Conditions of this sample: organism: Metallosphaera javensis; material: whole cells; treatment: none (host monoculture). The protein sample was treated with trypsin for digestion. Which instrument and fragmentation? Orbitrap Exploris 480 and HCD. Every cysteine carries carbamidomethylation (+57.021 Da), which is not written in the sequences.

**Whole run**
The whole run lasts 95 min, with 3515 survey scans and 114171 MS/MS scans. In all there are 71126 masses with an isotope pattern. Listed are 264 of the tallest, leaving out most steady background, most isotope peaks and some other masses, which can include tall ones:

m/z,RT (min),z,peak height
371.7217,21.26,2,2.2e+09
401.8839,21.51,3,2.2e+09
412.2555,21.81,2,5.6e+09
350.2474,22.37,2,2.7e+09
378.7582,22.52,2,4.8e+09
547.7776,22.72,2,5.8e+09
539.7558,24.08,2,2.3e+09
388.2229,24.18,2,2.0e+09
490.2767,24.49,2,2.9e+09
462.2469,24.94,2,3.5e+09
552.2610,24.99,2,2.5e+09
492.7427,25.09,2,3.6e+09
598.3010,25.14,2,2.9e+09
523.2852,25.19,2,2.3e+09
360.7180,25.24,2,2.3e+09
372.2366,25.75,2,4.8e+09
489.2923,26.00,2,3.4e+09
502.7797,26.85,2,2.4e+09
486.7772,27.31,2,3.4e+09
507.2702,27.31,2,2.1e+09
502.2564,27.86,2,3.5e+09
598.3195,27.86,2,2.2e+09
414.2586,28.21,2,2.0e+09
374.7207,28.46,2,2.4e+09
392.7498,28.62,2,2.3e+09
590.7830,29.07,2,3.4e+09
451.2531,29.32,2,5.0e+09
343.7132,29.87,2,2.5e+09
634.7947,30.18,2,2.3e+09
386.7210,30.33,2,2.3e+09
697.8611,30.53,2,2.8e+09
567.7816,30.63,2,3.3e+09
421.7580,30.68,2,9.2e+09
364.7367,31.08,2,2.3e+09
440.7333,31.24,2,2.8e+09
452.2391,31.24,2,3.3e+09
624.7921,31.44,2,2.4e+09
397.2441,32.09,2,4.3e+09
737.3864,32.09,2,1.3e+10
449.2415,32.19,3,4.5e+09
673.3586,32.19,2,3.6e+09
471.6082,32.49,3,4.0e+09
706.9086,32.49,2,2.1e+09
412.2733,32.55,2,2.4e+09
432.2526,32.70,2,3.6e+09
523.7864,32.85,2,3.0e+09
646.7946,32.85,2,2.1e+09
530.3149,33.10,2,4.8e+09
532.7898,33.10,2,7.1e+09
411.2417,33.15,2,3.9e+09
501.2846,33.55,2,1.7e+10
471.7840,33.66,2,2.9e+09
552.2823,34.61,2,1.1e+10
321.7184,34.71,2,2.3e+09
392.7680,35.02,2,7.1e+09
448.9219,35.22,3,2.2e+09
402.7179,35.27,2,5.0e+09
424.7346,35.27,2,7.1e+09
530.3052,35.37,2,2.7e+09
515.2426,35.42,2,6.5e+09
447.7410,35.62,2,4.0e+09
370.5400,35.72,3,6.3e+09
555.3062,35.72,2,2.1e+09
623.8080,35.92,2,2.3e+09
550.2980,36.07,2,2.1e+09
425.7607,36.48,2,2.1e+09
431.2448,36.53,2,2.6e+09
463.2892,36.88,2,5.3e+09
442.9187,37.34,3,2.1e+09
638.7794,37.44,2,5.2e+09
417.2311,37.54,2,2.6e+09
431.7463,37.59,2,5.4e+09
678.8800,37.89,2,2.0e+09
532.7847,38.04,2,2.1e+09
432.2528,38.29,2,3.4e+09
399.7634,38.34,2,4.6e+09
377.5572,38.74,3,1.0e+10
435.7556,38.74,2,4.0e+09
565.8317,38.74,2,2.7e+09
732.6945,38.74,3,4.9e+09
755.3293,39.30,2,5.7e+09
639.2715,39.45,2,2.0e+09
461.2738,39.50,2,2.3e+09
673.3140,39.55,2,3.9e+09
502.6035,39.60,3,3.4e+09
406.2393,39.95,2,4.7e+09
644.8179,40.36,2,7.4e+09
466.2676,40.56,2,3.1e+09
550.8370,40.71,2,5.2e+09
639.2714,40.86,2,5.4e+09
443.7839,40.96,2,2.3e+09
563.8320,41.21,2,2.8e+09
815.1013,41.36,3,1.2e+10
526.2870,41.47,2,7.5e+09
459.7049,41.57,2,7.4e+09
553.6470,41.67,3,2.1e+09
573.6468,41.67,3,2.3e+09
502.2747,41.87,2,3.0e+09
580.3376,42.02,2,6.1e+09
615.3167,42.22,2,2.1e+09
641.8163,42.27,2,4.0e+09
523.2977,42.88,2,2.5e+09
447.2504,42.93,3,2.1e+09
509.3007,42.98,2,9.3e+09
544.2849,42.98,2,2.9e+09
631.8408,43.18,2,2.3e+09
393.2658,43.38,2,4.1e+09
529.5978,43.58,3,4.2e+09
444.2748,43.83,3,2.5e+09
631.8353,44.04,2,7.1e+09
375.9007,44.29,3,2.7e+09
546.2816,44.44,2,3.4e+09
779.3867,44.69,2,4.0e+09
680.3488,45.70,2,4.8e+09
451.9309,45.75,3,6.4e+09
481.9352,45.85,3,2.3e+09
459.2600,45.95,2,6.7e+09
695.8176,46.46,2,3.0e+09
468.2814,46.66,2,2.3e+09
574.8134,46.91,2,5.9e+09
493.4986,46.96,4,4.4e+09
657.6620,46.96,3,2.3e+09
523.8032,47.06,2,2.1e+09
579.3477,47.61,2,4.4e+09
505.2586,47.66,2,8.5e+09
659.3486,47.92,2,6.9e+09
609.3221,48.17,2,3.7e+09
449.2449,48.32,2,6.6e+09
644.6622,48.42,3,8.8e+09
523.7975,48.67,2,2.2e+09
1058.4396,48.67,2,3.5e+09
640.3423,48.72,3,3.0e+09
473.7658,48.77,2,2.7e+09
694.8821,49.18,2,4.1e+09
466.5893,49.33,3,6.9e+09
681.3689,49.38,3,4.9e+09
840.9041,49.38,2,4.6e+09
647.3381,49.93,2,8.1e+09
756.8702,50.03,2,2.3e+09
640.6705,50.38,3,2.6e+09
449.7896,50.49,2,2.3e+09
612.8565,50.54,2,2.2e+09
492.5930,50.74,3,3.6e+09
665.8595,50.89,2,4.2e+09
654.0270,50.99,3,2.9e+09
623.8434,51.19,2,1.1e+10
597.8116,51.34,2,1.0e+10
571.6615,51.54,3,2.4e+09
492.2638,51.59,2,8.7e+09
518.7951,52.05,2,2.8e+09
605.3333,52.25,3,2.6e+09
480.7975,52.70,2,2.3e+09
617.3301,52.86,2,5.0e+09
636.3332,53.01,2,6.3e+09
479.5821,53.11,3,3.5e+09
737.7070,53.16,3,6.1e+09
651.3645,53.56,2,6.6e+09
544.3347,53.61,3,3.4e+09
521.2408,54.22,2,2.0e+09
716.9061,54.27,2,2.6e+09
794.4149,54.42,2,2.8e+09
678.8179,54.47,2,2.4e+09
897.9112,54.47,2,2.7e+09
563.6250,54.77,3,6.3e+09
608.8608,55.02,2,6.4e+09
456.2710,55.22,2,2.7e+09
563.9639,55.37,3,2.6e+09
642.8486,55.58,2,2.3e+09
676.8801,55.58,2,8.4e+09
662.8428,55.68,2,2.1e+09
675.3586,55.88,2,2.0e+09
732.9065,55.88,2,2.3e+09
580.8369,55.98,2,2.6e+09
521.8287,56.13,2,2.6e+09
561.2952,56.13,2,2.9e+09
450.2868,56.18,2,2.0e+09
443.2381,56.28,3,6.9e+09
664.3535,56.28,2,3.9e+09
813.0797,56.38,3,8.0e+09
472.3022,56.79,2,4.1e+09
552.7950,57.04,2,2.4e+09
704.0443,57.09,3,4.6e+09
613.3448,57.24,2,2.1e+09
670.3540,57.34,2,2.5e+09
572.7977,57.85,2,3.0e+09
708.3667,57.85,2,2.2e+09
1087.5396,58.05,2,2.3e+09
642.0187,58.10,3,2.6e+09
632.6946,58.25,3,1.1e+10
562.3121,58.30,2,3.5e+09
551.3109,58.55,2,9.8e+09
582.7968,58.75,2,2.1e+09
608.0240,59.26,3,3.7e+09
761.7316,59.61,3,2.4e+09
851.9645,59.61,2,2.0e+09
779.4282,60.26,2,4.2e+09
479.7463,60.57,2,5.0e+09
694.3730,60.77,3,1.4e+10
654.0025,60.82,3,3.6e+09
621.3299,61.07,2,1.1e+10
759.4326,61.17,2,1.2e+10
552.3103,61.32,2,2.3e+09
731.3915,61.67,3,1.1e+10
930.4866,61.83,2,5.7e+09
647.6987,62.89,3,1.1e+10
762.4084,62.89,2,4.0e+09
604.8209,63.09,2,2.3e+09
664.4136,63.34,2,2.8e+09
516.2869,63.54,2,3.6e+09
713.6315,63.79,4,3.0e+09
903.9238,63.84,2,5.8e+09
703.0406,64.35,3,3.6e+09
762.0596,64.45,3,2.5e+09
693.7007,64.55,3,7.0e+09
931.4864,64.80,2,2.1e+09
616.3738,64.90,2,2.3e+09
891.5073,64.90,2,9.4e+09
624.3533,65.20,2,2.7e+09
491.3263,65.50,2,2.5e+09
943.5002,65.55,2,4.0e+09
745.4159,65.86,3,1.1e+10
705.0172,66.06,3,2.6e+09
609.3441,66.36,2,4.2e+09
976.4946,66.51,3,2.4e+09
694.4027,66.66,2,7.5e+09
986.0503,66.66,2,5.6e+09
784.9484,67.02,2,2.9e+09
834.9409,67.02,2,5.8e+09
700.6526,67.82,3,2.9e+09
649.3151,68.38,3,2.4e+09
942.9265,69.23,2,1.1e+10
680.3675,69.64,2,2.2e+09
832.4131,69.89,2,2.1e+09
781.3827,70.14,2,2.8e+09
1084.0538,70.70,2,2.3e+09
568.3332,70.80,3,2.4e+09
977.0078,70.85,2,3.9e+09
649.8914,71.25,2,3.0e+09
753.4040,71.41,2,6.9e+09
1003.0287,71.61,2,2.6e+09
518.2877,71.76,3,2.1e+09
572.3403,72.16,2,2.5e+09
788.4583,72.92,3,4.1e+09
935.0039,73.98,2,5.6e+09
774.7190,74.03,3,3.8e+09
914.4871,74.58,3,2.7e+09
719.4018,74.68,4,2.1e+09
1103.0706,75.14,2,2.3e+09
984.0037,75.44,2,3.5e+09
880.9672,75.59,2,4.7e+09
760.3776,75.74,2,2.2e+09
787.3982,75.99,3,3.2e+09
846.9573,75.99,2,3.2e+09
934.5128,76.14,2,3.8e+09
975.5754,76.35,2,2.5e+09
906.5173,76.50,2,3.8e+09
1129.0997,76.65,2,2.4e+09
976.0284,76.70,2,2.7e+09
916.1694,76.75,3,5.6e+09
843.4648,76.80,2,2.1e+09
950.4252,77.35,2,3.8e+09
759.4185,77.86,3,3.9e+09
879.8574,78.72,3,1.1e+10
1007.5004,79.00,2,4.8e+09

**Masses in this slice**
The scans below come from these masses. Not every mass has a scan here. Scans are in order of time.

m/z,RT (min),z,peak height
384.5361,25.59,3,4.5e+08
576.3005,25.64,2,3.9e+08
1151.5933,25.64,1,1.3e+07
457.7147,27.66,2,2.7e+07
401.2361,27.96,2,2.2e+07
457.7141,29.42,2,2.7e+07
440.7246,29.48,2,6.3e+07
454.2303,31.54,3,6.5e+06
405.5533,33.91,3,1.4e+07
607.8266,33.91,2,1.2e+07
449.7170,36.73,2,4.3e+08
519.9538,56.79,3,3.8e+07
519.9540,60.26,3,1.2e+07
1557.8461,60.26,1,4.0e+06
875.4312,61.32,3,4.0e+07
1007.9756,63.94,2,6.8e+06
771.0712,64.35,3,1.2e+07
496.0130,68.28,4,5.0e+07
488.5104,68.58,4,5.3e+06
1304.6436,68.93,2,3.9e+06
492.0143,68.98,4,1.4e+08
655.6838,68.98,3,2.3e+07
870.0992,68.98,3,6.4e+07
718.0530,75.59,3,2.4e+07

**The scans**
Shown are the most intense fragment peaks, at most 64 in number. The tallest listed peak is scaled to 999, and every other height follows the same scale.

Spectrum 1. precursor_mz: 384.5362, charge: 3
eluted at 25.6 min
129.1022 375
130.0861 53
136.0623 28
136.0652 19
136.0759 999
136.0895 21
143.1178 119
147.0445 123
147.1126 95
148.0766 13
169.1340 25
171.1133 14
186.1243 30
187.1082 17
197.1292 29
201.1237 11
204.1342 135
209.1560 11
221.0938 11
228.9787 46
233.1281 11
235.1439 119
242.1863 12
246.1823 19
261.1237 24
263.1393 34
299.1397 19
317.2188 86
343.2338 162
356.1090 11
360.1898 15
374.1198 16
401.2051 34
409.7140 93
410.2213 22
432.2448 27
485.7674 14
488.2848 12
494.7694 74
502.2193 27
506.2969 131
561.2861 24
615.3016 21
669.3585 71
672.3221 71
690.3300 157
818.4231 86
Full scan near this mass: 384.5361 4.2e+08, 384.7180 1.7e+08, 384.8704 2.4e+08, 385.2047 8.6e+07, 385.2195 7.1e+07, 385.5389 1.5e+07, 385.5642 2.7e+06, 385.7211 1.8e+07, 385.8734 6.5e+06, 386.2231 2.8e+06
Peak assignments:
| m/z | ion |
|---|---|
| 147.1126 | y1+ +K |
| 204.1342 | y2+ +G |
| 317.2188 | y3+ +L |
| 432.2448 | y4+ +D |
| 561.2861 | y5+ +E |
| 690.3300 | y6+ +E |
| 818.4231 | y7+ +K |
| 409.7140 | y7++ |
| 494.7694 | y9++ +GL |
| 221.0938 | b2+ +YG |
| 129.1022 | y1-H2O+ |
| 130.0861 | y1-NH3+ |
| 186.1243 | y2-H2O+ |
| 187.1082 | y2-NH3+ |
| 672.3221 | y6-H2O+ |
| 401.2051 | y7-NH3++ |
| 485.7674 | y9-H2O++ |
| 143.1178 | internal GL-CO |
| 171.1133 | internal GL |
| 242.1863 | internal LK |
| 356.1090 | internal EED-H2O |
| 374.1198 | internal EED |
| 136.0759 | immonium Y |
Shortlist:
  YGLKEEDLGK: confident

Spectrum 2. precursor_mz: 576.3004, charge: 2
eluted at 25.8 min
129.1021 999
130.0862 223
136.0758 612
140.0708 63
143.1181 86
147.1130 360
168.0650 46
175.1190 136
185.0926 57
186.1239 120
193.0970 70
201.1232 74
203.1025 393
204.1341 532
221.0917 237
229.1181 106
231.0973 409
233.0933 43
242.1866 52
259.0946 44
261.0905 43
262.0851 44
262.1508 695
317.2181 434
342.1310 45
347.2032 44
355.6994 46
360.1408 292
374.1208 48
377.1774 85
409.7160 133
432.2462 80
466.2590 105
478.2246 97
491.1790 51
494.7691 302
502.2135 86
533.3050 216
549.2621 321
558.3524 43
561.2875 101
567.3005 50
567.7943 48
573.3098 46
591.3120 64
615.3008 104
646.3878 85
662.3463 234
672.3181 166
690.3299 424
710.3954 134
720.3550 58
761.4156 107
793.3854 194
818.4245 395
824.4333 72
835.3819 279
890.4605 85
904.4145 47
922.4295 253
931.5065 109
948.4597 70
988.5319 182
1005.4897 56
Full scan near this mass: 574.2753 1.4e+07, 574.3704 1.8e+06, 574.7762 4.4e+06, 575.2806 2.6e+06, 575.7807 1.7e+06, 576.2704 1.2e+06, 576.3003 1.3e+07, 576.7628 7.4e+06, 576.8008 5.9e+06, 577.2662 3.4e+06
Same neutral mass as scan 1, at another charge and at about the same time. The peaks in common include that scan's y2+, y3+, y4+, y5+, y6+, y7+, y7++ and y9++.
Peak assignments:
| m/z | ion |
|---|---|
| 147.1130 | y1+ +K |
| 204.1341 | y2+ +G |
| 317.2181 | y3+ +L |
| 432.2462 | y4+ +D |
| 561.2875 | y5+ +E |
| 690.3299 | y6+ +E |
| 818.4245 | y7+ +K |
| 409.7160 | y7++ |
| 931.5065 | y8+ +L |
| 466.2590 | y8++ |
| 988.5319 | y9+ +G |
| 494.7691 | y9++ |
| 221.0917 | b2+ +YG |
| 591.3120 | b5+ +LKE |
| 720.3550 | b6+ +E |
| 835.3819 | b7+ +D |
| 948.4597 | b8+ +L |
| 1005.4897 | b9+ +G |
| 129.1021 | y1-H2O+ |
| 130.0862 | y1-NH3+ |
| 186.1239 | y2-H2O+ |
| 672.3181 | y6-H2O+ |
| 193.0970 | a2+ |
| 567.3005 | precursor-H2O++ |
| 201.1232 | internal DL-CO |
| 229.1181 | internal DL |
| 231.0973 | internal EE-CO |
| 242.1866 | internal LK |
| 259.0946 | internal EE |
| 374.1208 | internal EED |
| 502.2135 | internal KEED |
| 136.0758 | immonium Y |
Shortlist:
  YGLKEEDLGK: confident

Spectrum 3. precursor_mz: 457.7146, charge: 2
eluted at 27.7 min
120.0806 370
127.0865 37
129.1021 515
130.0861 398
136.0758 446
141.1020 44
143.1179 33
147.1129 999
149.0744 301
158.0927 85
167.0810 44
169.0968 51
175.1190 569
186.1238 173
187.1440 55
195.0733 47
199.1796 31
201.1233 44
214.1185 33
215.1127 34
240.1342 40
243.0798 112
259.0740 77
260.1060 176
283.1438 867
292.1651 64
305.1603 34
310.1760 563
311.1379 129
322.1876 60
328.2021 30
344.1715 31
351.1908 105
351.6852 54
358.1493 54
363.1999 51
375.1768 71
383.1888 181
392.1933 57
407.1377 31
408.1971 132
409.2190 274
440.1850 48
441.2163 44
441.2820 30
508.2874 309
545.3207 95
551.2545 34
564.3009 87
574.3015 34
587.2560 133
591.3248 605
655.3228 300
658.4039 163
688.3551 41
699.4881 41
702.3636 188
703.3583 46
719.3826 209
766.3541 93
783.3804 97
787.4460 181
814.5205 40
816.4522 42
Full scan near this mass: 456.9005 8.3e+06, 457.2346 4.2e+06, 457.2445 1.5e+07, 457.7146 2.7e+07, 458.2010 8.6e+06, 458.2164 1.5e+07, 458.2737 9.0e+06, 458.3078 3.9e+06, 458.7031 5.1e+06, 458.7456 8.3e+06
Peak assignments:
| m/z | ion |
|---|---|
| 175.1190 | y1+ +R |
| 322.1876 | y2+ +F |
| 409.2190 | y3+ +S |
| 508.2874 | y4+ +V |
| 655.3228 | y5+ +M(+15.99) |
| 783.3804 | y6+ +Q |
| 392.1933 | y6++ |
| 260.1060 | b2+ +MQ |
| 407.1377 | b3+ +M(+15.99) |
| 158.0927 | y1-NH3+ |
| 305.1603 | y2-NH3+ |
| 591.3248 | y5-CH4SO+ |
| 719.3826 | y6-CH4SO+ |
| 766.3541 | y6-NH3+ |
| 383.1888 | y6-H2O++ |
| 243.0798 | b2-NH3+ |
| 120.0806 | immonium F |
Shortlist:
  MQM(+15.99)VSFR: confident

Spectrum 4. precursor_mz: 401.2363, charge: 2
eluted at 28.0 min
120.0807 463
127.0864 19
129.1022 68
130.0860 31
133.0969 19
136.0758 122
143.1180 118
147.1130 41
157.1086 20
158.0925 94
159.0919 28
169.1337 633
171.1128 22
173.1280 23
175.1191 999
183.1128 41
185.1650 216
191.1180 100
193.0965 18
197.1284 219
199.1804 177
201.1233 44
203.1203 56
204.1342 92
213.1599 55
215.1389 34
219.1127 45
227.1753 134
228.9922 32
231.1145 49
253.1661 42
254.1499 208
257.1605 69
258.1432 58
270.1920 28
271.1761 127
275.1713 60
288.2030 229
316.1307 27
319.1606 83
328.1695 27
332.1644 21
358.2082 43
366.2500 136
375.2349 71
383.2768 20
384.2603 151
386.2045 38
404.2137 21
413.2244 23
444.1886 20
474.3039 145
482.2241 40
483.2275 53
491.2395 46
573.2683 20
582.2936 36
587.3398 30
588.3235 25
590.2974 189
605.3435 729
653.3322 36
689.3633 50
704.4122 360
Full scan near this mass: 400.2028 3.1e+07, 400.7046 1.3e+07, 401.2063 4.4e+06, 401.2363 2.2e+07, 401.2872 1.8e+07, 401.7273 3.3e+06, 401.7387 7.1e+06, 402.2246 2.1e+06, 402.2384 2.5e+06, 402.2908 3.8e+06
Peak assignments:
| m/z | ion |
|---|---|
| 175.1191 | y1+ +R |
| 375.2349 | y3+ +TV |
| 474.3039 | y4+ +V |
| 605.3435 | y5+ +M |
| 704.4122 | y6+ +V |
| 197.1284 | b2+ +PV |
| 328.1695 | b3+ +M |
| 157.1086 | y1-H2O+ |
| 158.0925 | y1-NH3+ |
| 257.1605 | y2-NH3+ |
| 358.2082 | y3-NH3+ |
| 169.1337 | a2+ |
| 173.1280 | internal VT-CO |
| 183.1128 | internal VT-H2O |
| 201.1233 | internal VT |
| 203.1203 | internal VM-CO |
| 231.1145 | internal VM |
| 332.1644 | internal MVT |
Shortlist:
  PVMVTVR: confident

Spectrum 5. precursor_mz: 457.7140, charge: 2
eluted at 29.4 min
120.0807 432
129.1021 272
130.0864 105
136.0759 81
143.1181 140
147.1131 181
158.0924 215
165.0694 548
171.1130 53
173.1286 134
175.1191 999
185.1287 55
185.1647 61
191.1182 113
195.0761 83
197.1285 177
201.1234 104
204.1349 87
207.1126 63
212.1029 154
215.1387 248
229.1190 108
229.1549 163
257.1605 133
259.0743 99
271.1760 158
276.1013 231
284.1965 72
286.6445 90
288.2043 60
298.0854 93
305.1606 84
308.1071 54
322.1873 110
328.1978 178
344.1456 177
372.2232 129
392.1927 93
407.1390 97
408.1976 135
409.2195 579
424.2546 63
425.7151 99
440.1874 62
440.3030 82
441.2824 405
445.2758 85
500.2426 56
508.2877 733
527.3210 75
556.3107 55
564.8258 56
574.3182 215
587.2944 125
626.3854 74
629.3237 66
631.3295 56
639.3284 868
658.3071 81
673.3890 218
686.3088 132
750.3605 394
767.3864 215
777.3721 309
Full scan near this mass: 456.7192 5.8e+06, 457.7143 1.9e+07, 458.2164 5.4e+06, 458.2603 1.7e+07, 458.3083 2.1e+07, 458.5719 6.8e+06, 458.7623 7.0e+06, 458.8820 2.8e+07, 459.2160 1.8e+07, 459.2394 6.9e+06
Same precursor as scan 3, but 2 min later. A modification may sit on another residue here, which would move the fragments between the two sites. Recurring here: that scan's b3+, y1+, y2+, y3+ and y4+.
Peak assignments:
| m/z | ion |
|---|---|
| 175.1191 | y1+ +R |
| 322.1873 | y2+ +F |
| 409.2195 | y3+ +S |
| 508.2877 | y4+ +V |
| 639.3284 | y5+ +M |
| 767.3864 | y6+ +Q |
| 276.1013 | b2+ +M(+15.99)Q |
| 407.1390 | b3+ +M |
| 158.0924 | y1-NH3+ |
| 305.1606 | y2-NH3+ |
| 392.1927 | y3-NH3+ |
| 750.3605 | y6-NH3+ |
| 212.1029 | b2-CH4SO+ |
| 259.0743 | b2-NH3+ |
| 425.7151 | precursor-CH4SO++ |
| 120.0807 | immonium F |
Shortlist:
  M(+15.99)QMVSFR: confident

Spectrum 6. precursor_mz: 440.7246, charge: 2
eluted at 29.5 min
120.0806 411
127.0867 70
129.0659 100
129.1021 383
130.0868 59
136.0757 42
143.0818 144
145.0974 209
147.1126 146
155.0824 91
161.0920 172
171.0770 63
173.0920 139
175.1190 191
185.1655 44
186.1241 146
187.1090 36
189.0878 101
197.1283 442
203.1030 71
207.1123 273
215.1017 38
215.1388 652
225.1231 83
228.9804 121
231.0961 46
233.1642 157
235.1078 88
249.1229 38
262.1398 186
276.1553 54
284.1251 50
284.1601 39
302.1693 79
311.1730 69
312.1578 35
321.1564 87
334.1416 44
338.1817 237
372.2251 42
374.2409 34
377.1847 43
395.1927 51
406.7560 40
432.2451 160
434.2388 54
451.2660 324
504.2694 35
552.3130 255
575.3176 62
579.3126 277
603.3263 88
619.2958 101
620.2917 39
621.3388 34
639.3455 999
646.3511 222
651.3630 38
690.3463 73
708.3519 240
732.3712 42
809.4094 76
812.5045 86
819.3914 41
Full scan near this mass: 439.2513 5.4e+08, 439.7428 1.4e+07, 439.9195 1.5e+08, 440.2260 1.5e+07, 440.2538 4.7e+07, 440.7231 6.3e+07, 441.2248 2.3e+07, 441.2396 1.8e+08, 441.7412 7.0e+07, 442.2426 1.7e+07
Peak assignments:
| m/z | ion |
|---|---|
| 147.1126 | y1+ +K |
| 262.1398 | y2+ +D |
| 432.2451 | y4+ +GL |
| 579.3126 | y5+ +F |
| 708.3519 | y6+ +E |
| 809.4094 | y7+ +T |
| 173.0920 | b2+ +AT |
| 129.1021 | y1-H2O+ |
| 130.0868 | y1-NH3+ |
| 690.3463 | y6-H2O+ |
| 155.0824 | b2-H2O+ |
| 284.1251 | b3-H2O+ |
| 145.0974 | a2+ |
| 334.1416 | internal EFG |
| 120.0806 | immonium F |
Shortlist:
  ATEFGLDK: confident

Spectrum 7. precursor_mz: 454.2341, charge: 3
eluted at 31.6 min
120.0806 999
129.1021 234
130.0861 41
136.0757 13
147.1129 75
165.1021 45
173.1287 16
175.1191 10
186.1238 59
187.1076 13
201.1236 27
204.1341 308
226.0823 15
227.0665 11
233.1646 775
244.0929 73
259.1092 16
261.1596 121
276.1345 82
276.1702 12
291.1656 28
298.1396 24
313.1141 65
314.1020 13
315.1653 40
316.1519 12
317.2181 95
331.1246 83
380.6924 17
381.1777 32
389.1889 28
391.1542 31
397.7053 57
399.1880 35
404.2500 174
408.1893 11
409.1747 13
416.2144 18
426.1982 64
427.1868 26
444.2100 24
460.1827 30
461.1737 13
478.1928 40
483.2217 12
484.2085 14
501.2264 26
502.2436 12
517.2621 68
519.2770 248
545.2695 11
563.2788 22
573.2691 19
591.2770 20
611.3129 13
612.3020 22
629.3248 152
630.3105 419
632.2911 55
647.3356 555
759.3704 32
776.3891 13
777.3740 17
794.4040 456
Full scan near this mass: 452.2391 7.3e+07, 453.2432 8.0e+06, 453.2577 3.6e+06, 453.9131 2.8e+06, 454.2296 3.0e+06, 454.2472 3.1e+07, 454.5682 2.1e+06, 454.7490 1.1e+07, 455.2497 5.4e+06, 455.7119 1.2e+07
Peak assignments: no ion series assigned
Shortlist: unknown

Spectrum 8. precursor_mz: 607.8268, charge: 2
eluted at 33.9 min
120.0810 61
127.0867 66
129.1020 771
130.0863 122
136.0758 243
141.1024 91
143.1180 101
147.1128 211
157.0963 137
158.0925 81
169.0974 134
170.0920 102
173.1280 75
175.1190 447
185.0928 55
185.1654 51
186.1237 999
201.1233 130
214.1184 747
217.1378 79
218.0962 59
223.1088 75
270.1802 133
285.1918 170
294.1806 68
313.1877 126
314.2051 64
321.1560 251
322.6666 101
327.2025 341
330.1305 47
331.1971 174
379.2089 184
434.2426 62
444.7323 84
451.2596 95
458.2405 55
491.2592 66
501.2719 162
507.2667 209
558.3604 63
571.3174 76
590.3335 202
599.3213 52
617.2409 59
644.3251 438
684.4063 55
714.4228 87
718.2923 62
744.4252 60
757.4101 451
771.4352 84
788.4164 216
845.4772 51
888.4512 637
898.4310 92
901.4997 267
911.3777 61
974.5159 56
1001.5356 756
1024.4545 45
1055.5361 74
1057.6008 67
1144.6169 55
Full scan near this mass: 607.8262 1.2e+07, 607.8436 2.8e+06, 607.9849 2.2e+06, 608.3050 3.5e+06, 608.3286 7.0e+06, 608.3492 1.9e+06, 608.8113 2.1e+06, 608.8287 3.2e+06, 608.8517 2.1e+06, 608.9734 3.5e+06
Peak assignments:
| m/z | ion |
|---|---|
| 175.1190 | y1+ +R |
| 379.2089 | y3+ +GF |
| 507.2667 | y4+ +Q |
| 644.3251 | y5+ +H |
| 322.6666 | y5++ |
| 757.4101 | y6+ +L |
| 888.4512 | y7+ +M |
| 444.7323 | y7++ |
| 1001.5356 | y8+ +L |
| 501.2719 | y8++ |
| 214.1184 | b2+ +NV |
| 327.2025 | b3+ +L |
| 458.2405 | b4+ +M |
| 158.0925 | y1-NH3+ |
| 186.1237 | a2+ |
| 120.0810 | immonium F |
Shortlist:
  NVLMLHQGFR: confident

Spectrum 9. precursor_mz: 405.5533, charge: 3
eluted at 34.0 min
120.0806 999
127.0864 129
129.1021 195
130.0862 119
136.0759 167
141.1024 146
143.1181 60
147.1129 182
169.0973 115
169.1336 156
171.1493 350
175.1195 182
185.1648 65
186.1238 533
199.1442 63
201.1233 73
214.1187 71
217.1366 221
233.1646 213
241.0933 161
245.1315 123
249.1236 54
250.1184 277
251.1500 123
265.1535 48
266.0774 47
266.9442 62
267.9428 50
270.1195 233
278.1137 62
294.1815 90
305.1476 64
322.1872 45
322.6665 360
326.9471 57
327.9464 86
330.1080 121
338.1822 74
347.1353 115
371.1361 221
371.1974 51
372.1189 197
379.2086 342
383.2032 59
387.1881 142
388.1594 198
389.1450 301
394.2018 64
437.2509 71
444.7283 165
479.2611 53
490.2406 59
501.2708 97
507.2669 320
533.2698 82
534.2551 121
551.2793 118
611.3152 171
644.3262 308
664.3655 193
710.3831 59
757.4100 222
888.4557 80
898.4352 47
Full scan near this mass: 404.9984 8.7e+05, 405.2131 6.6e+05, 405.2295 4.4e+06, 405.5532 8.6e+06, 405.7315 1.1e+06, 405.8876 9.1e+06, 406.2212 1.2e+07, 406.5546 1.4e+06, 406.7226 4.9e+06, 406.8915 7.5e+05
Same neutral mass as scan 8, in a different charge state and at about the same time. Recurring here: that scan's y3+, y4+, y5+, y5++, y6+, y7+, y7++ and y8++.
Peak assignments:
| m/z | ion |
|---|---|
| 175.1195 | y1+ +R |
| 322.1872 | y2+ +F |
| 379.2086 | y3+ +G |
| 507.2669 | y4+ +Q |
| 644.3262 | y5+ +H |
| 322.6665 | y5++ |
| 757.4100 | y6+ +L |
| 888.4557 | y7+ +M |
| 444.7283 | y7++ |
| 501.2708 | y8++ +L |
| 214.1187 | b2+ +NV |
| 490.2406 | y4-NH3+ |
| 186.1238 | a2+ |
| 120.0806 | immonium F |
Shortlist:
  NVLMLHQGFR: confident

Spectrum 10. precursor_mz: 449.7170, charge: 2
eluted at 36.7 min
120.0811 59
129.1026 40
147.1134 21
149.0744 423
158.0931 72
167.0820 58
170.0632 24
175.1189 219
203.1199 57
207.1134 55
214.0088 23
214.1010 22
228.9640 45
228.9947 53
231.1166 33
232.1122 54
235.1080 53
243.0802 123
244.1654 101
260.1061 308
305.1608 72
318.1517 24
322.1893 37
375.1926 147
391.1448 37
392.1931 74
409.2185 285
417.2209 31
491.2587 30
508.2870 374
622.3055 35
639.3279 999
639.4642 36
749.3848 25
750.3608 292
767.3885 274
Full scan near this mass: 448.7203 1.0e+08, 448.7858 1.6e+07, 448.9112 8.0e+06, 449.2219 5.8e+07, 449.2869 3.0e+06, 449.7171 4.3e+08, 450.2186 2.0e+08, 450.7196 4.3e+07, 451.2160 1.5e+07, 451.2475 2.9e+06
Relative to scan 5, this peptide measures about 15.99 Da lighter. Shared peaks include scan 5's y1+, y2+, y3+, y4+, y5+ and y6+. Shifted by that mass: scan 5's b2+ to 260.1061, b3+ to 391.1448.
Peak assignments:
| m/z | ion |
|---|---|
| 175.1189 | y1+ +R |
| 322.1893 | y2+ +F |
| 409.2185 | y3+ +S |
| 508.2870 | y4+ +V |
| 639.3279 | y5+ +M |
| 767.3885 | y6+ +Q |
| 260.1061 | b2+ +MQ |
| 391.1448 | b3+ +M |
| 158.0931 | y1-NH3+ |
| 305.1608 | y2-NH3+ |
| 392.1931 | y3-NH3+ |
| 491.2587 | y4-NH3+ |
| 622.3055 | y5-NH3+ |
| 750.3608 | y6-NH3+ |
| 375.1926 | y6-H2O++ |
| 243.0802 | b2-NH3+ |
| 232.1122 | a2+ |
| 203.1199 | internal MV-CO |
| 207.1134 | internal SF-CO |
| 231.1166 | internal MV |
| 235.1080 | internal SF |
| 120.0811 | immonium F |
Shortlist:
  MQMVSFR: confident

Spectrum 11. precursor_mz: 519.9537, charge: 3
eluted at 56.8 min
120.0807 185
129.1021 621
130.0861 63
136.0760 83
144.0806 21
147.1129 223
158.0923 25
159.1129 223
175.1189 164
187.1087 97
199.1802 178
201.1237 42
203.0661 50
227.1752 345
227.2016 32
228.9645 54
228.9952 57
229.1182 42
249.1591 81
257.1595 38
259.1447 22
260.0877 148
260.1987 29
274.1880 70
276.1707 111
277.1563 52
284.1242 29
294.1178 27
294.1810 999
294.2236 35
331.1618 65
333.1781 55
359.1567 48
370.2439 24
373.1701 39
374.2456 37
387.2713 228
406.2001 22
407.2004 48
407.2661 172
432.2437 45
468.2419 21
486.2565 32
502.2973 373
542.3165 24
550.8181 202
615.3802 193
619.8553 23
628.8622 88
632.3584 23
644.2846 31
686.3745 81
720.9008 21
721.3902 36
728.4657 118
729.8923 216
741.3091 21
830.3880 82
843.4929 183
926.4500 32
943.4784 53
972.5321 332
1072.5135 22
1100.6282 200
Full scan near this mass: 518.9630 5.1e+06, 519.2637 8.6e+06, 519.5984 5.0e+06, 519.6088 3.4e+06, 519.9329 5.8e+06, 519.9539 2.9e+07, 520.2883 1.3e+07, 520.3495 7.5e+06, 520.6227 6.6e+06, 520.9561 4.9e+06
Peak assignments:
| m/z | ion |
|---|---|
| 175.1189 | y1+ +R |
| 274.1880 | y2+ +V |
| 387.2713 | y3+ +L |
| 502.2973 | y4+ +D |
| 615.3802 | y5+ +L |
| 728.4657 | y6+ +L |
| 843.4929 | y7+ +D |
| 972.5321 | y8+ +E |
| 1100.6282 | y9+ +K |
| 550.8181 | y9++ |
| 628.8622 | y11++ +GV |
| 686.3745 | y12++ +D |
| 729.8923 | y13++ +S |
| 187.1087 | b2+ +VS |
| 359.1567 | b4+ +DG |
| 830.3880 | b8+ |
| 943.4784 | b9+ +L |
| 158.0923 | y1-NH3+ |
| 257.1595 | y2-NH3+ |
| 370.2439 | y3-NH3+ |
| 619.8553 | y11-H2O++ |
| 284.1242 | b3-H2O+ |
| 926.4500 | b9-NH3+ |
| 159.1129 | a2+ |
| 331.1618 | a4+ |
| 199.1802 | internal LL-CO |
| 201.1237 | internal DL-CO |
| 203.0661 | internal SD |
| 227.1752 | internal LL |
| 229.1182 | internal DL |
| 260.0877 | internal SDG |
| 373.1701 | internal KED |
| 486.2565 | internal KEDL |
Shortlist:
  VSDGVKEDLLDLVR: confident

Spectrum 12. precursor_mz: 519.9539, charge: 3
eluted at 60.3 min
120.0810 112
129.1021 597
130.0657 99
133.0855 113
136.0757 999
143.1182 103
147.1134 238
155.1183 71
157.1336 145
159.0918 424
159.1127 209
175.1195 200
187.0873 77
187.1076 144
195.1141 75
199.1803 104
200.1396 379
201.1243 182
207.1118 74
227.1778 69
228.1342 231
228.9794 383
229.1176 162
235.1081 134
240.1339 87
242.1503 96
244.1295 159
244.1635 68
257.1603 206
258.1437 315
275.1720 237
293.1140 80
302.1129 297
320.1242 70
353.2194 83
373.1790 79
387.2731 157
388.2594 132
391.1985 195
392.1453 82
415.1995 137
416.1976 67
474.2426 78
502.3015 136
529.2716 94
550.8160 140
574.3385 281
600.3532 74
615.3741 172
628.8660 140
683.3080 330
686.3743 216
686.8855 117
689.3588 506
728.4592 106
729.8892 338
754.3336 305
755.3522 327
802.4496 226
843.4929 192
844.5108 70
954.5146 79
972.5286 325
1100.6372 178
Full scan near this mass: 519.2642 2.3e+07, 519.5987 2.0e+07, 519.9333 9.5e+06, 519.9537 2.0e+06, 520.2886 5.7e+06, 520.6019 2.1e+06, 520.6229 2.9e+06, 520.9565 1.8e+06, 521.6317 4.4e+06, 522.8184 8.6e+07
Same precursor as scan 11, but 3 min later. Shared peaks include scan 11's y6+, y7+, y8+, y9+, y9++, y11++, y12++ and y13++.
Peak assignments:
| m/z | ion |
|---|---|
| 175.1195 | y1+ +R |
| 387.2731 | y3+ +LV |
| 502.3015 | y4+ +D |
| 615.3741 | y5+ +L |
| 728.4592 | y6+ +L |
| 843.4929 | y7+ +D |
| 972.5286 | y8+ +E |
| 1100.6372 | y9+ +K |
| 550.8160 | y9++ |
| 600.3532 | y10++ +V |
| 628.8660 | y11++ +G |
| 686.3743 | y12++ +D |
| 729.8892 | y13++ +S |
| 187.1076 | b2+ +VS |
| 257.1603 | y2-NH3+ |
| 954.5146 | y8-H2O+ |
| 159.1127 | a2+ |
Shortlist:
  VSDGVKEDLLDLVR: confident
Looks chimeric with: KDFEYALDWLQK, 3+, precursor 519.26. Ions: y1+ 147.1134, b2+ 244.1295, y2+ 275.1720, b3+ 391.1985, y4+ 574.3385, b5+ 683.3080, y5+ 689.3588, y6+ 802.4496

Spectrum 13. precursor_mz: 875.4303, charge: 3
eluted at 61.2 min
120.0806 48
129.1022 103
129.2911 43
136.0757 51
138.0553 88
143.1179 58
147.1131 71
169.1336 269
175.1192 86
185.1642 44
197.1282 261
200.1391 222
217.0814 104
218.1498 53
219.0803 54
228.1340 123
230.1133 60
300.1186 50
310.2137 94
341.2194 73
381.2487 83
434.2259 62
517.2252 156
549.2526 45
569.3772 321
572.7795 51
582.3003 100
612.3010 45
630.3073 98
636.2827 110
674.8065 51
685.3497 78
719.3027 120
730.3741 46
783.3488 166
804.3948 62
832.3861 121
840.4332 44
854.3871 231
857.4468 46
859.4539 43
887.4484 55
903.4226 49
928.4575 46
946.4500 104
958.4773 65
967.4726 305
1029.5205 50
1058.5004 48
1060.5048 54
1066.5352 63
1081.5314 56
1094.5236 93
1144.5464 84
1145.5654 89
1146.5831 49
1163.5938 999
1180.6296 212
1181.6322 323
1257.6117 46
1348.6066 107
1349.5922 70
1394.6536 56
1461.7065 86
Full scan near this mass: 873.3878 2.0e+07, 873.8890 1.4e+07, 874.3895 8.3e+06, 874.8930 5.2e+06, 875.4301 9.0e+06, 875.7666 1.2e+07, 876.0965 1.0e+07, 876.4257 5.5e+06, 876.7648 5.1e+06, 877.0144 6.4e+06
Peak assignments: no ion series assigned
Shortlist: none found

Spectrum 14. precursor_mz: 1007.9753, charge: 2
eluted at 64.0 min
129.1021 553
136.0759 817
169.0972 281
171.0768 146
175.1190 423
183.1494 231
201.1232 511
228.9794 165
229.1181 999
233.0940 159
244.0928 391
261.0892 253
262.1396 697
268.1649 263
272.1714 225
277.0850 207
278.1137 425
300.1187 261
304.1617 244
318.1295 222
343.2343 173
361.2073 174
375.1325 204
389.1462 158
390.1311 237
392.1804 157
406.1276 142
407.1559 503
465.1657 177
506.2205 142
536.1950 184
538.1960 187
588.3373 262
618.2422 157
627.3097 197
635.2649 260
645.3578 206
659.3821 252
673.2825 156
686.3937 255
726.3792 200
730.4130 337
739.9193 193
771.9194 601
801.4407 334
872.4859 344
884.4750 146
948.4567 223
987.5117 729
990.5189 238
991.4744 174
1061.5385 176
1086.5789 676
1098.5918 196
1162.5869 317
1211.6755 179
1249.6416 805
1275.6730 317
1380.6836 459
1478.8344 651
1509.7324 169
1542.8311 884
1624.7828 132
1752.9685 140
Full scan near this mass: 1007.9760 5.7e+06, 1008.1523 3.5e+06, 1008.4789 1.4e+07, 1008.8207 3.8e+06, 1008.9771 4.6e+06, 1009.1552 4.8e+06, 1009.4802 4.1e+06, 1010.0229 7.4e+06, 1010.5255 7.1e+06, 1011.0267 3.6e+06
Peak assignments: no ion series assigned
Shortlist: none found

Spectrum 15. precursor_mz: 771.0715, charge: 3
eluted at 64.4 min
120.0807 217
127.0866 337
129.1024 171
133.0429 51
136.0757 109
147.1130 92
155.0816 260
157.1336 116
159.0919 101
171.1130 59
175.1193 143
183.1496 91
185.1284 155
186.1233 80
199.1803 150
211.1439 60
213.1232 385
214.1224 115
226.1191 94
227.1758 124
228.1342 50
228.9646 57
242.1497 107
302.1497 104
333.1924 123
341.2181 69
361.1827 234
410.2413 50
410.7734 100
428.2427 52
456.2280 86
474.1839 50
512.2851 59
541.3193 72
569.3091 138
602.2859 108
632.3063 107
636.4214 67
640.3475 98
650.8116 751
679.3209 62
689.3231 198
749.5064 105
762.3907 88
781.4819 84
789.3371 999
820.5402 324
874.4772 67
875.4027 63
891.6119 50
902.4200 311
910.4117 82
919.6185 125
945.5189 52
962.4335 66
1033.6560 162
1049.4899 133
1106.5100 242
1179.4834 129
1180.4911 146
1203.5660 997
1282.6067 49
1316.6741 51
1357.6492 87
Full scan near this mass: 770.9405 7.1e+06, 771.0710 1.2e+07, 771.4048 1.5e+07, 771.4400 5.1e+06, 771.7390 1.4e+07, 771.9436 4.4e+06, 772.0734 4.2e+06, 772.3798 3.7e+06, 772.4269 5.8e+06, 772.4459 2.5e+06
Peak assignments:
| m/z | ion |
|---|---|
| 147.1130 | y1+ +K |
| 333.1924 | y2+ +W |
| 632.3063 | y5+ +PSD |
| 689.3231 | y6+ +G |
| 875.4027 | y7+ +W |
| 962.4335 | y8+ +S |
| 1179.4834 | y10+ +GC |
| 636.4214 | b6+ |
| 749.5064 | b7+ +I |
| 820.5402 | b8+ +A |
| 410.7734 | b8++ |
| 919.6185 | b9+ +V |
| 1033.6560 | b10+ +N |
| 129.1024 | a2+ |
| 891.6119 | a9+ |
| 133.0429 | immonium C(cam) |
| 159.0919 | immonium W |
| 1180.4911 | y10+ 13C |
Shortlist:
  VGIRPIIAVNVGCSWGPSDWK: confident

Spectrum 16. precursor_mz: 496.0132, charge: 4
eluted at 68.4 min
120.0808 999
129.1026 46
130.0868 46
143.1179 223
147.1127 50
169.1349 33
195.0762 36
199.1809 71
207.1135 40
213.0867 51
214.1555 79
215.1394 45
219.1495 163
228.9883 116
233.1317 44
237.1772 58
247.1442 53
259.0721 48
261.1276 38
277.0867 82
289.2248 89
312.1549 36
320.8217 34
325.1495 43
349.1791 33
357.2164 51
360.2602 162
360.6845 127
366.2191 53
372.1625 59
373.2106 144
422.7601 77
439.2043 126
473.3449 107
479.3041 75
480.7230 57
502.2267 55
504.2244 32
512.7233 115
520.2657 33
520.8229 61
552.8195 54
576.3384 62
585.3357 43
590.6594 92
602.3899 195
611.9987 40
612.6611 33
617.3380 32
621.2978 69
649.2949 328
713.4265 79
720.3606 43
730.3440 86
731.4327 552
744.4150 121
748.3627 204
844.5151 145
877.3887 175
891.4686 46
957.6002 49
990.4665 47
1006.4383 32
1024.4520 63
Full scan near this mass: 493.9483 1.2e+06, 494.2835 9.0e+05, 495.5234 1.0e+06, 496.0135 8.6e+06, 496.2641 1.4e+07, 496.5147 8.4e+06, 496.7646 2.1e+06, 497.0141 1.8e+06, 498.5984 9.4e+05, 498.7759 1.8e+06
Peak assignments:
| m/z | ion |
|---|---|
| 147.1127 | y1+ +K |
| 289.2248 | y2+ +K(+14.02) |
| 360.2602 | y3+ +A |
| 473.3449 | y4+ +L |
| 237.1772 | y4++ |
| 602.3899 | y5+ +E |
| 731.4327 | y6+ +E |
| 366.2191 | y6++ |
| 844.5151 | y7+ +I |
| 422.7601 | y7++ |
| 957.6002 | y8+ +L |
| 479.3041 | y8++ |
| 552.8195 | y9++ +M(+15.99) |
| 617.3380 | y10++ +E |
| 611.9987 | y15+++ |
| 649.2949 | b5+ |
| 325.1495 | b5++ |
| 748.3627 | b6+ +V |
| 439.2043 | b7++ +E |
| 1024.4520 | b8+ +M(+15.99) |
| 512.7233 | b8++ |
| 129.1026 | y1-H2O+ |
| 130.0868 | y1-NH3+ |
| 713.4265 | y6-H2O+ |
| 357.2164 | y6-H2O++ |
| 520.8229 | y9-CH4SO++ |
| 730.3440 | b6-H2O+ |
| 1006.4383 | b8-H2O+ |
| 207.1135 | a2+ |
| 621.2978 | a5+ |
| 214.1555 | internal AK(+14.02) |
| 233.1317 | internal M(+15.99)L-CO |
| 261.1276 | internal M(+15.99)L |
| 277.0867 | internal EM(+15.99) |
| 502.2267 | internal SREE |
| 120.0808 | immonium F |
Shortlist:
  FSREEVEM(+15.99)LIEELAK(+14.02)K: fairly confident

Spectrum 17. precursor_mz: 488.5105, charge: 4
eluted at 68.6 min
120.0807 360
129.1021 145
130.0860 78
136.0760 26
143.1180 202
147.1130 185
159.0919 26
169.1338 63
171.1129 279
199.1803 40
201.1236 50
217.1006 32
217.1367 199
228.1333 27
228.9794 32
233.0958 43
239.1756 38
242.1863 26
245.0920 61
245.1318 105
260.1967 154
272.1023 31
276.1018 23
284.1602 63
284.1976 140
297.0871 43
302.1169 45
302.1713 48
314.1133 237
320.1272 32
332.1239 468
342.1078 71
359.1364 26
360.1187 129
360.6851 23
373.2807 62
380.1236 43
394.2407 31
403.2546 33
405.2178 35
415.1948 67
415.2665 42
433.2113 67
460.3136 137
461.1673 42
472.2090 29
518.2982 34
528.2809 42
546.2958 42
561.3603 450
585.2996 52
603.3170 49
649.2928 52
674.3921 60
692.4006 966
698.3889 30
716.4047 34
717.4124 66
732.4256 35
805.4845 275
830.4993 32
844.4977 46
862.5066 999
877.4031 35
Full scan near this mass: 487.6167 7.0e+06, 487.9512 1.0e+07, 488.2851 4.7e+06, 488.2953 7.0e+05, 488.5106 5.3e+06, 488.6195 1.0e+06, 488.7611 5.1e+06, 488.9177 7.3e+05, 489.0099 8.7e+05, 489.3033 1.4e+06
Peak assignments:
| m/z | ion |
|---|---|
| 147.1130 | y1+ +K |
| 717.4124 | y6+ |
| 830.4993 | y7+ +I |
| 649.2928 | b5+ |
| 877.4031 | b7+ +VE |
| 129.1021 | y1-H2O+ |
| 130.0860 | y1-NH3+ |
| 217.1006 | b2-H2O+ |
| 120.0807 | immonium F |
Shortlist:
  FSREEVEMLIEELAKK: fairly confident

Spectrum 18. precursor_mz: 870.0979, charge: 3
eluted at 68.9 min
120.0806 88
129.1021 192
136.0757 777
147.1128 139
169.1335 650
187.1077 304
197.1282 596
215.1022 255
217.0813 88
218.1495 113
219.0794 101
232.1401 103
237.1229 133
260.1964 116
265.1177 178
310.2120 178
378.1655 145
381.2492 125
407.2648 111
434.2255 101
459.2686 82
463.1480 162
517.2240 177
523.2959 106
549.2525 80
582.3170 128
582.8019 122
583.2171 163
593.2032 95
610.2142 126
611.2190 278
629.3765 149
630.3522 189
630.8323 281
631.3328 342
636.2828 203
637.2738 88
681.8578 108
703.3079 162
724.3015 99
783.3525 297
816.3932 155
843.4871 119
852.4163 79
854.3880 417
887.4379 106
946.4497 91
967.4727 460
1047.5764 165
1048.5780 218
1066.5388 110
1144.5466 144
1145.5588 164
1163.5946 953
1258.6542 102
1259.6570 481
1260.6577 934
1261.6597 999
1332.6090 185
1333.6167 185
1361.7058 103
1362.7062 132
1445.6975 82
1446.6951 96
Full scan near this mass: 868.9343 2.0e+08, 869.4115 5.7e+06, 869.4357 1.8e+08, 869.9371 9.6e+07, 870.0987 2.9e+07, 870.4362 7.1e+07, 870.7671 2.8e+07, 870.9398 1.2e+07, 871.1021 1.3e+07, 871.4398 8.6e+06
Peak assignments: no ion series assigned
Shortlist: unidentified

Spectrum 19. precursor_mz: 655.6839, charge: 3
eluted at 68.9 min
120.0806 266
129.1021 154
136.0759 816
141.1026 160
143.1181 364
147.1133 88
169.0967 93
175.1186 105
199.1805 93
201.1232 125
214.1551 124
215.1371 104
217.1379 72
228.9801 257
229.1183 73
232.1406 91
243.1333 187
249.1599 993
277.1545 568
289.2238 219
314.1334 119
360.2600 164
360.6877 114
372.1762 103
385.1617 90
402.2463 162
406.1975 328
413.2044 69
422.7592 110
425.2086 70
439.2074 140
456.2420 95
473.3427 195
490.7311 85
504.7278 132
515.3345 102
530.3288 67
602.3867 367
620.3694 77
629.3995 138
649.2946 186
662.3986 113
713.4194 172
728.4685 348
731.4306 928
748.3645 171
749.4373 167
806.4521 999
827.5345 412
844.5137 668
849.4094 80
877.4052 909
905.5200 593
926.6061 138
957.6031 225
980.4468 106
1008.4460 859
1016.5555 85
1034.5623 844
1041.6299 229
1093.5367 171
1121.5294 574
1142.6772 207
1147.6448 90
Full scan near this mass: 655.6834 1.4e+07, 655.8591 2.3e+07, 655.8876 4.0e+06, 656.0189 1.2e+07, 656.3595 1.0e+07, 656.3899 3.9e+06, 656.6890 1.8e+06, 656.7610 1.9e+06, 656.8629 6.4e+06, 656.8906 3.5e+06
Compared with scan 17, this peptide measures about 14.02 Da heavier. Shared peaks include scan 17's b5+, b7+ and y1+. Shifted by that mass: scan 17's y6+ to 731.4306, y7+ to 844.5137.
Peak assignments:
| m/z | ion |
|---|---|
| 147.1133 | y1+ +K |
| 289.2238 | y2+ +K(+14.02) |
| 360.2600 | y3+ +A |
| 473.3427 | y4+ +L |
| 602.3867 | y5+ +E |
| 731.4306 | y6+ +E |
| 844.5137 | y7+ +I |
| 422.7592 | y7++ |
| 957.6031 | y8+ +L |
| 649.2946 | b5+ |
| 748.3645 | b6+ +V |
| 877.4052 | b7+ +E |
| 439.2074 | b7++ |
| 1008.4460 | b8+ +M |
| 504.7278 | b8++ |
| 1121.5294 | b9+ +L |
| 129.1021 | y1-H2O+ |
| 713.4194 | y6-H2O+ |
| 849.4094 | a7+ |
| 980.4468 | a8+ |
| 1093.5367 | a9+ |
| 372.1762 | internal IEE |
| 120.0806 | immonium F |
Shortlist:
  FSREEVEMLIEELAK(+14.02)K: fairly confident

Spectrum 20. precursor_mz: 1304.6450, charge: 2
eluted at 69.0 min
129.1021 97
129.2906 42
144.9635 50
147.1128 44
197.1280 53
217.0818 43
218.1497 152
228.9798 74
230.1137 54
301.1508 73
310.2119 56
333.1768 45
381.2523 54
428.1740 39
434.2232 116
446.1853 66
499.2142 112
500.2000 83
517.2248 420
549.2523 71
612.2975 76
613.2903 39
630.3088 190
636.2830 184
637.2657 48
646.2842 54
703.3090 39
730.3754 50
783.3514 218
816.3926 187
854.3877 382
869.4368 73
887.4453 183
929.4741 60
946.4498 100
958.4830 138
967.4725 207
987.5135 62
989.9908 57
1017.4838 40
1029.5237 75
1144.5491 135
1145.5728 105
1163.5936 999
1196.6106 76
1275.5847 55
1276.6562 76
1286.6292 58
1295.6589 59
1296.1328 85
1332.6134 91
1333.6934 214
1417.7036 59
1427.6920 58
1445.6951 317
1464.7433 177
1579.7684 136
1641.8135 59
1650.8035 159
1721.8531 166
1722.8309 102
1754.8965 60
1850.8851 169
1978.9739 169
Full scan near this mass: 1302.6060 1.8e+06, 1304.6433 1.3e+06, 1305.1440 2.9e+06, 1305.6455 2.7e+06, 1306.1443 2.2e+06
Peak assignments: no ion series assigned
Shortlist: none found

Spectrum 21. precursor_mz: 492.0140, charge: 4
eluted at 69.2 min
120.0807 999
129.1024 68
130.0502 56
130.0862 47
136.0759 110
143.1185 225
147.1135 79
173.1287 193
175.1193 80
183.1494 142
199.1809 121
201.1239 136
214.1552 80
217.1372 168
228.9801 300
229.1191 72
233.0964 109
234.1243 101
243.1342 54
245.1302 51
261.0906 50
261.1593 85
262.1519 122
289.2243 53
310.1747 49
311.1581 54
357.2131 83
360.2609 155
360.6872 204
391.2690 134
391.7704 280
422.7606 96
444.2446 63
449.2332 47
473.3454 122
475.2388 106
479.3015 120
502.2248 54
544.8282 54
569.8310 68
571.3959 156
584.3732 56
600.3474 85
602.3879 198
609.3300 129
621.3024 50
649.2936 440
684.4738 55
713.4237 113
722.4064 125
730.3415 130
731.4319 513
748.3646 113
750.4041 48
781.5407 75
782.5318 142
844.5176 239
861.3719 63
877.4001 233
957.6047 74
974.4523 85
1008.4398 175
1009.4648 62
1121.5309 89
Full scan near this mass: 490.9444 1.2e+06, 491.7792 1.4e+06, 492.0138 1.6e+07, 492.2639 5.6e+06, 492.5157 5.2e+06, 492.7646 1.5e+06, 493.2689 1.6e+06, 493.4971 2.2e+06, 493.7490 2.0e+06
The same neutral mass as scan 19, at another charge and at about the same time. Shared peaks include scan 19's y2+, y3+, y4+, y5+, y6+, y7+, y7++ and y8+.
Peak assignments:
| m/z | ion |
|---|---|
| 147.1135 | y1+ +K |
| 289.2243 | y2+ +K(+14.02) |
| 360.2609 | y3+ +A |
| 473.3454 | y4+ +L |
| 602.3879 | y5+ +E |
| 731.4319 | y6+ +E |
| 844.5176 | y7+ +I |
| 422.7606 | y7++ |
| 957.6047 | y8+ +L |
| 479.3015 | y8++ |
| 544.8282 | y9++ +M |
| 649.2936 | b5+ |
| 748.3646 | b6+ +V |
| 877.4001 | b7+ +E |
| 1008.4398 | b8+ +M |
| 1121.5309 | b9+ +L |
| 129.1024 | y1-H2O+ |
| 130.0862 | y1-NH3+ |
| 584.3732 | y5-H2O+ |
| 713.4237 | y6-H2O+ |
| 357.2131 | y6-H2O++ |
| 600.3474 | y10-H2O++ |
| 621.3024 | a5+ |
| 201.1239 | internal EV-CO |
| 214.1552 | internal AK(+14.02) |
| 217.1372 | internal ML-CO |
| 229.1191 | internal EV |
| 233.0964 | internal EM-CO |
| 243.1342 | internal IE |
| 245.1302 | internal ML |
| 261.0906 | internal EM |
| 502.2248 | internal SREE |
| 120.0807 | immonium F |
Shortlist:
  FSREEVEMLIEELAK(+14.02)K: fairly confident

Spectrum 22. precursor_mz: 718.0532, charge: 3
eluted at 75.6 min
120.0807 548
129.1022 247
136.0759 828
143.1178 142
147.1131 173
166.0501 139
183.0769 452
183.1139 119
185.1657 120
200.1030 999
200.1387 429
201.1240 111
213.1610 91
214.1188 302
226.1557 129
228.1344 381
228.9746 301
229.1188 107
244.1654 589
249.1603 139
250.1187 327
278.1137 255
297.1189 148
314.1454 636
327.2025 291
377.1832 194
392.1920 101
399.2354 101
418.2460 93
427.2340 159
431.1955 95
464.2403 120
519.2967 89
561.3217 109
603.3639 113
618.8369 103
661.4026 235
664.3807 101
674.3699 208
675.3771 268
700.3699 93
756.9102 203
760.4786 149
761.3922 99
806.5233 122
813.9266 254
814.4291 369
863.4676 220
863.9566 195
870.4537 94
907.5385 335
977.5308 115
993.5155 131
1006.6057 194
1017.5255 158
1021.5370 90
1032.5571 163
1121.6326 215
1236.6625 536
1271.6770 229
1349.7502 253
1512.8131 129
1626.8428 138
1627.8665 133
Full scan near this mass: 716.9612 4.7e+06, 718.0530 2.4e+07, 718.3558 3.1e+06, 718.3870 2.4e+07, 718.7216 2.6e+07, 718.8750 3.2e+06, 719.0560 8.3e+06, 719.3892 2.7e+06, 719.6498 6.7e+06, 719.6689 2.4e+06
Peak assignments:
| m/z | ion |
|---|---|
| 147.1131 | y1+ +K |
| 244.1654 | y2+ +P |
| 519.2967 | y5+ +FGA |
| 1121.6326 | y10+ |
| 561.3217 | y10++ |
| 1236.6625 | y11+ +D |
| 618.8369 | y11++ |
| 1349.7502 | y12+ +I |
| 675.3771 | y12++ |
| 1512.8131 | y13+ +Y |
| 756.9102 | y13++ |
| 1626.8428 | y14+ +N |
| 813.9266 | y14++ |
| 863.4676 | y15++ +V |
| 200.1030 | b2+ +AQ |
| 314.1454 | b3+ +N |
| 427.2340 | b4+ +L |
| 129.1022 | y1-H2O+ |
| 226.1557 | y2-H2O+ |
| 1032.5571 | y18-NH3++ |
| 183.0769 | b2-NH3+ |
| 297.1189 | b3-NH3+ |
| 399.2354 | a4+ |
| 185.1657 | internal LV-CO |
| 200.1387 | internal NL-CO |
| 201.1240 | internal ID-CO |
| 213.1610 | internal LV |
| 214.1188 | internal VN |
| 228.1344 | internal NL |
| 229.1188 | internal ID |
| 250.1187 | internal NY-CO |
| 278.1137 | internal NY |
| 327.2025 | internal NLV |
| 377.1832 | internal VNY |
| 120.0807 | immonium F |
| 136.0759 | immonium Y |
| 814.4291 | y14++ 13C |
Shortlist:
  AQNLVNYIDEVFVKFGAPK: confident

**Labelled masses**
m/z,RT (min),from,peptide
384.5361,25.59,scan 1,YGLKEEDLGK
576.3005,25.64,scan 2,YGLKEEDLGK
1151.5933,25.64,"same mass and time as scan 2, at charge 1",YGLKEEDLGK
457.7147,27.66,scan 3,MQM(+15.99)VSFR
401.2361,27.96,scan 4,PVMVTVR
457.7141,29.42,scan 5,M(+15.99)QMVSFR
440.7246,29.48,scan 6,ATEFGLDK
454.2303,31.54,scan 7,not assigned
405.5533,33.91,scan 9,NVLMLHQGFR
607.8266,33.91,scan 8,NVLMLHQGFR
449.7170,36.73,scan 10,MQMVSFR
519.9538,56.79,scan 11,VSDGVKEDLLDLVR
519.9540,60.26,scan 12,VSDGVKEDLLDLVR
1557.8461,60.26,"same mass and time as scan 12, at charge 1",VSDGVKEDLLDLVR
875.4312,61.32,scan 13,not assigned
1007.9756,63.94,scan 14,not assigned
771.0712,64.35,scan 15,VGIRPIIAVNVGCSWGPSDWK
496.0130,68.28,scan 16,FSREEVEM(+15.99)LIEELAK(+14.02)K
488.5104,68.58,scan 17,FSREEVEMLIEELAKK
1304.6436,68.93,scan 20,not assigned
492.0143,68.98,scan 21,FSREEVEMLIEELAK(+14.02)K
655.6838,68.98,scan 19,FSREEVEMLIEELAK(+14.02)K
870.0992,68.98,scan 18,not assigned
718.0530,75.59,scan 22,AQNLVNYIDEVFVKFGAPK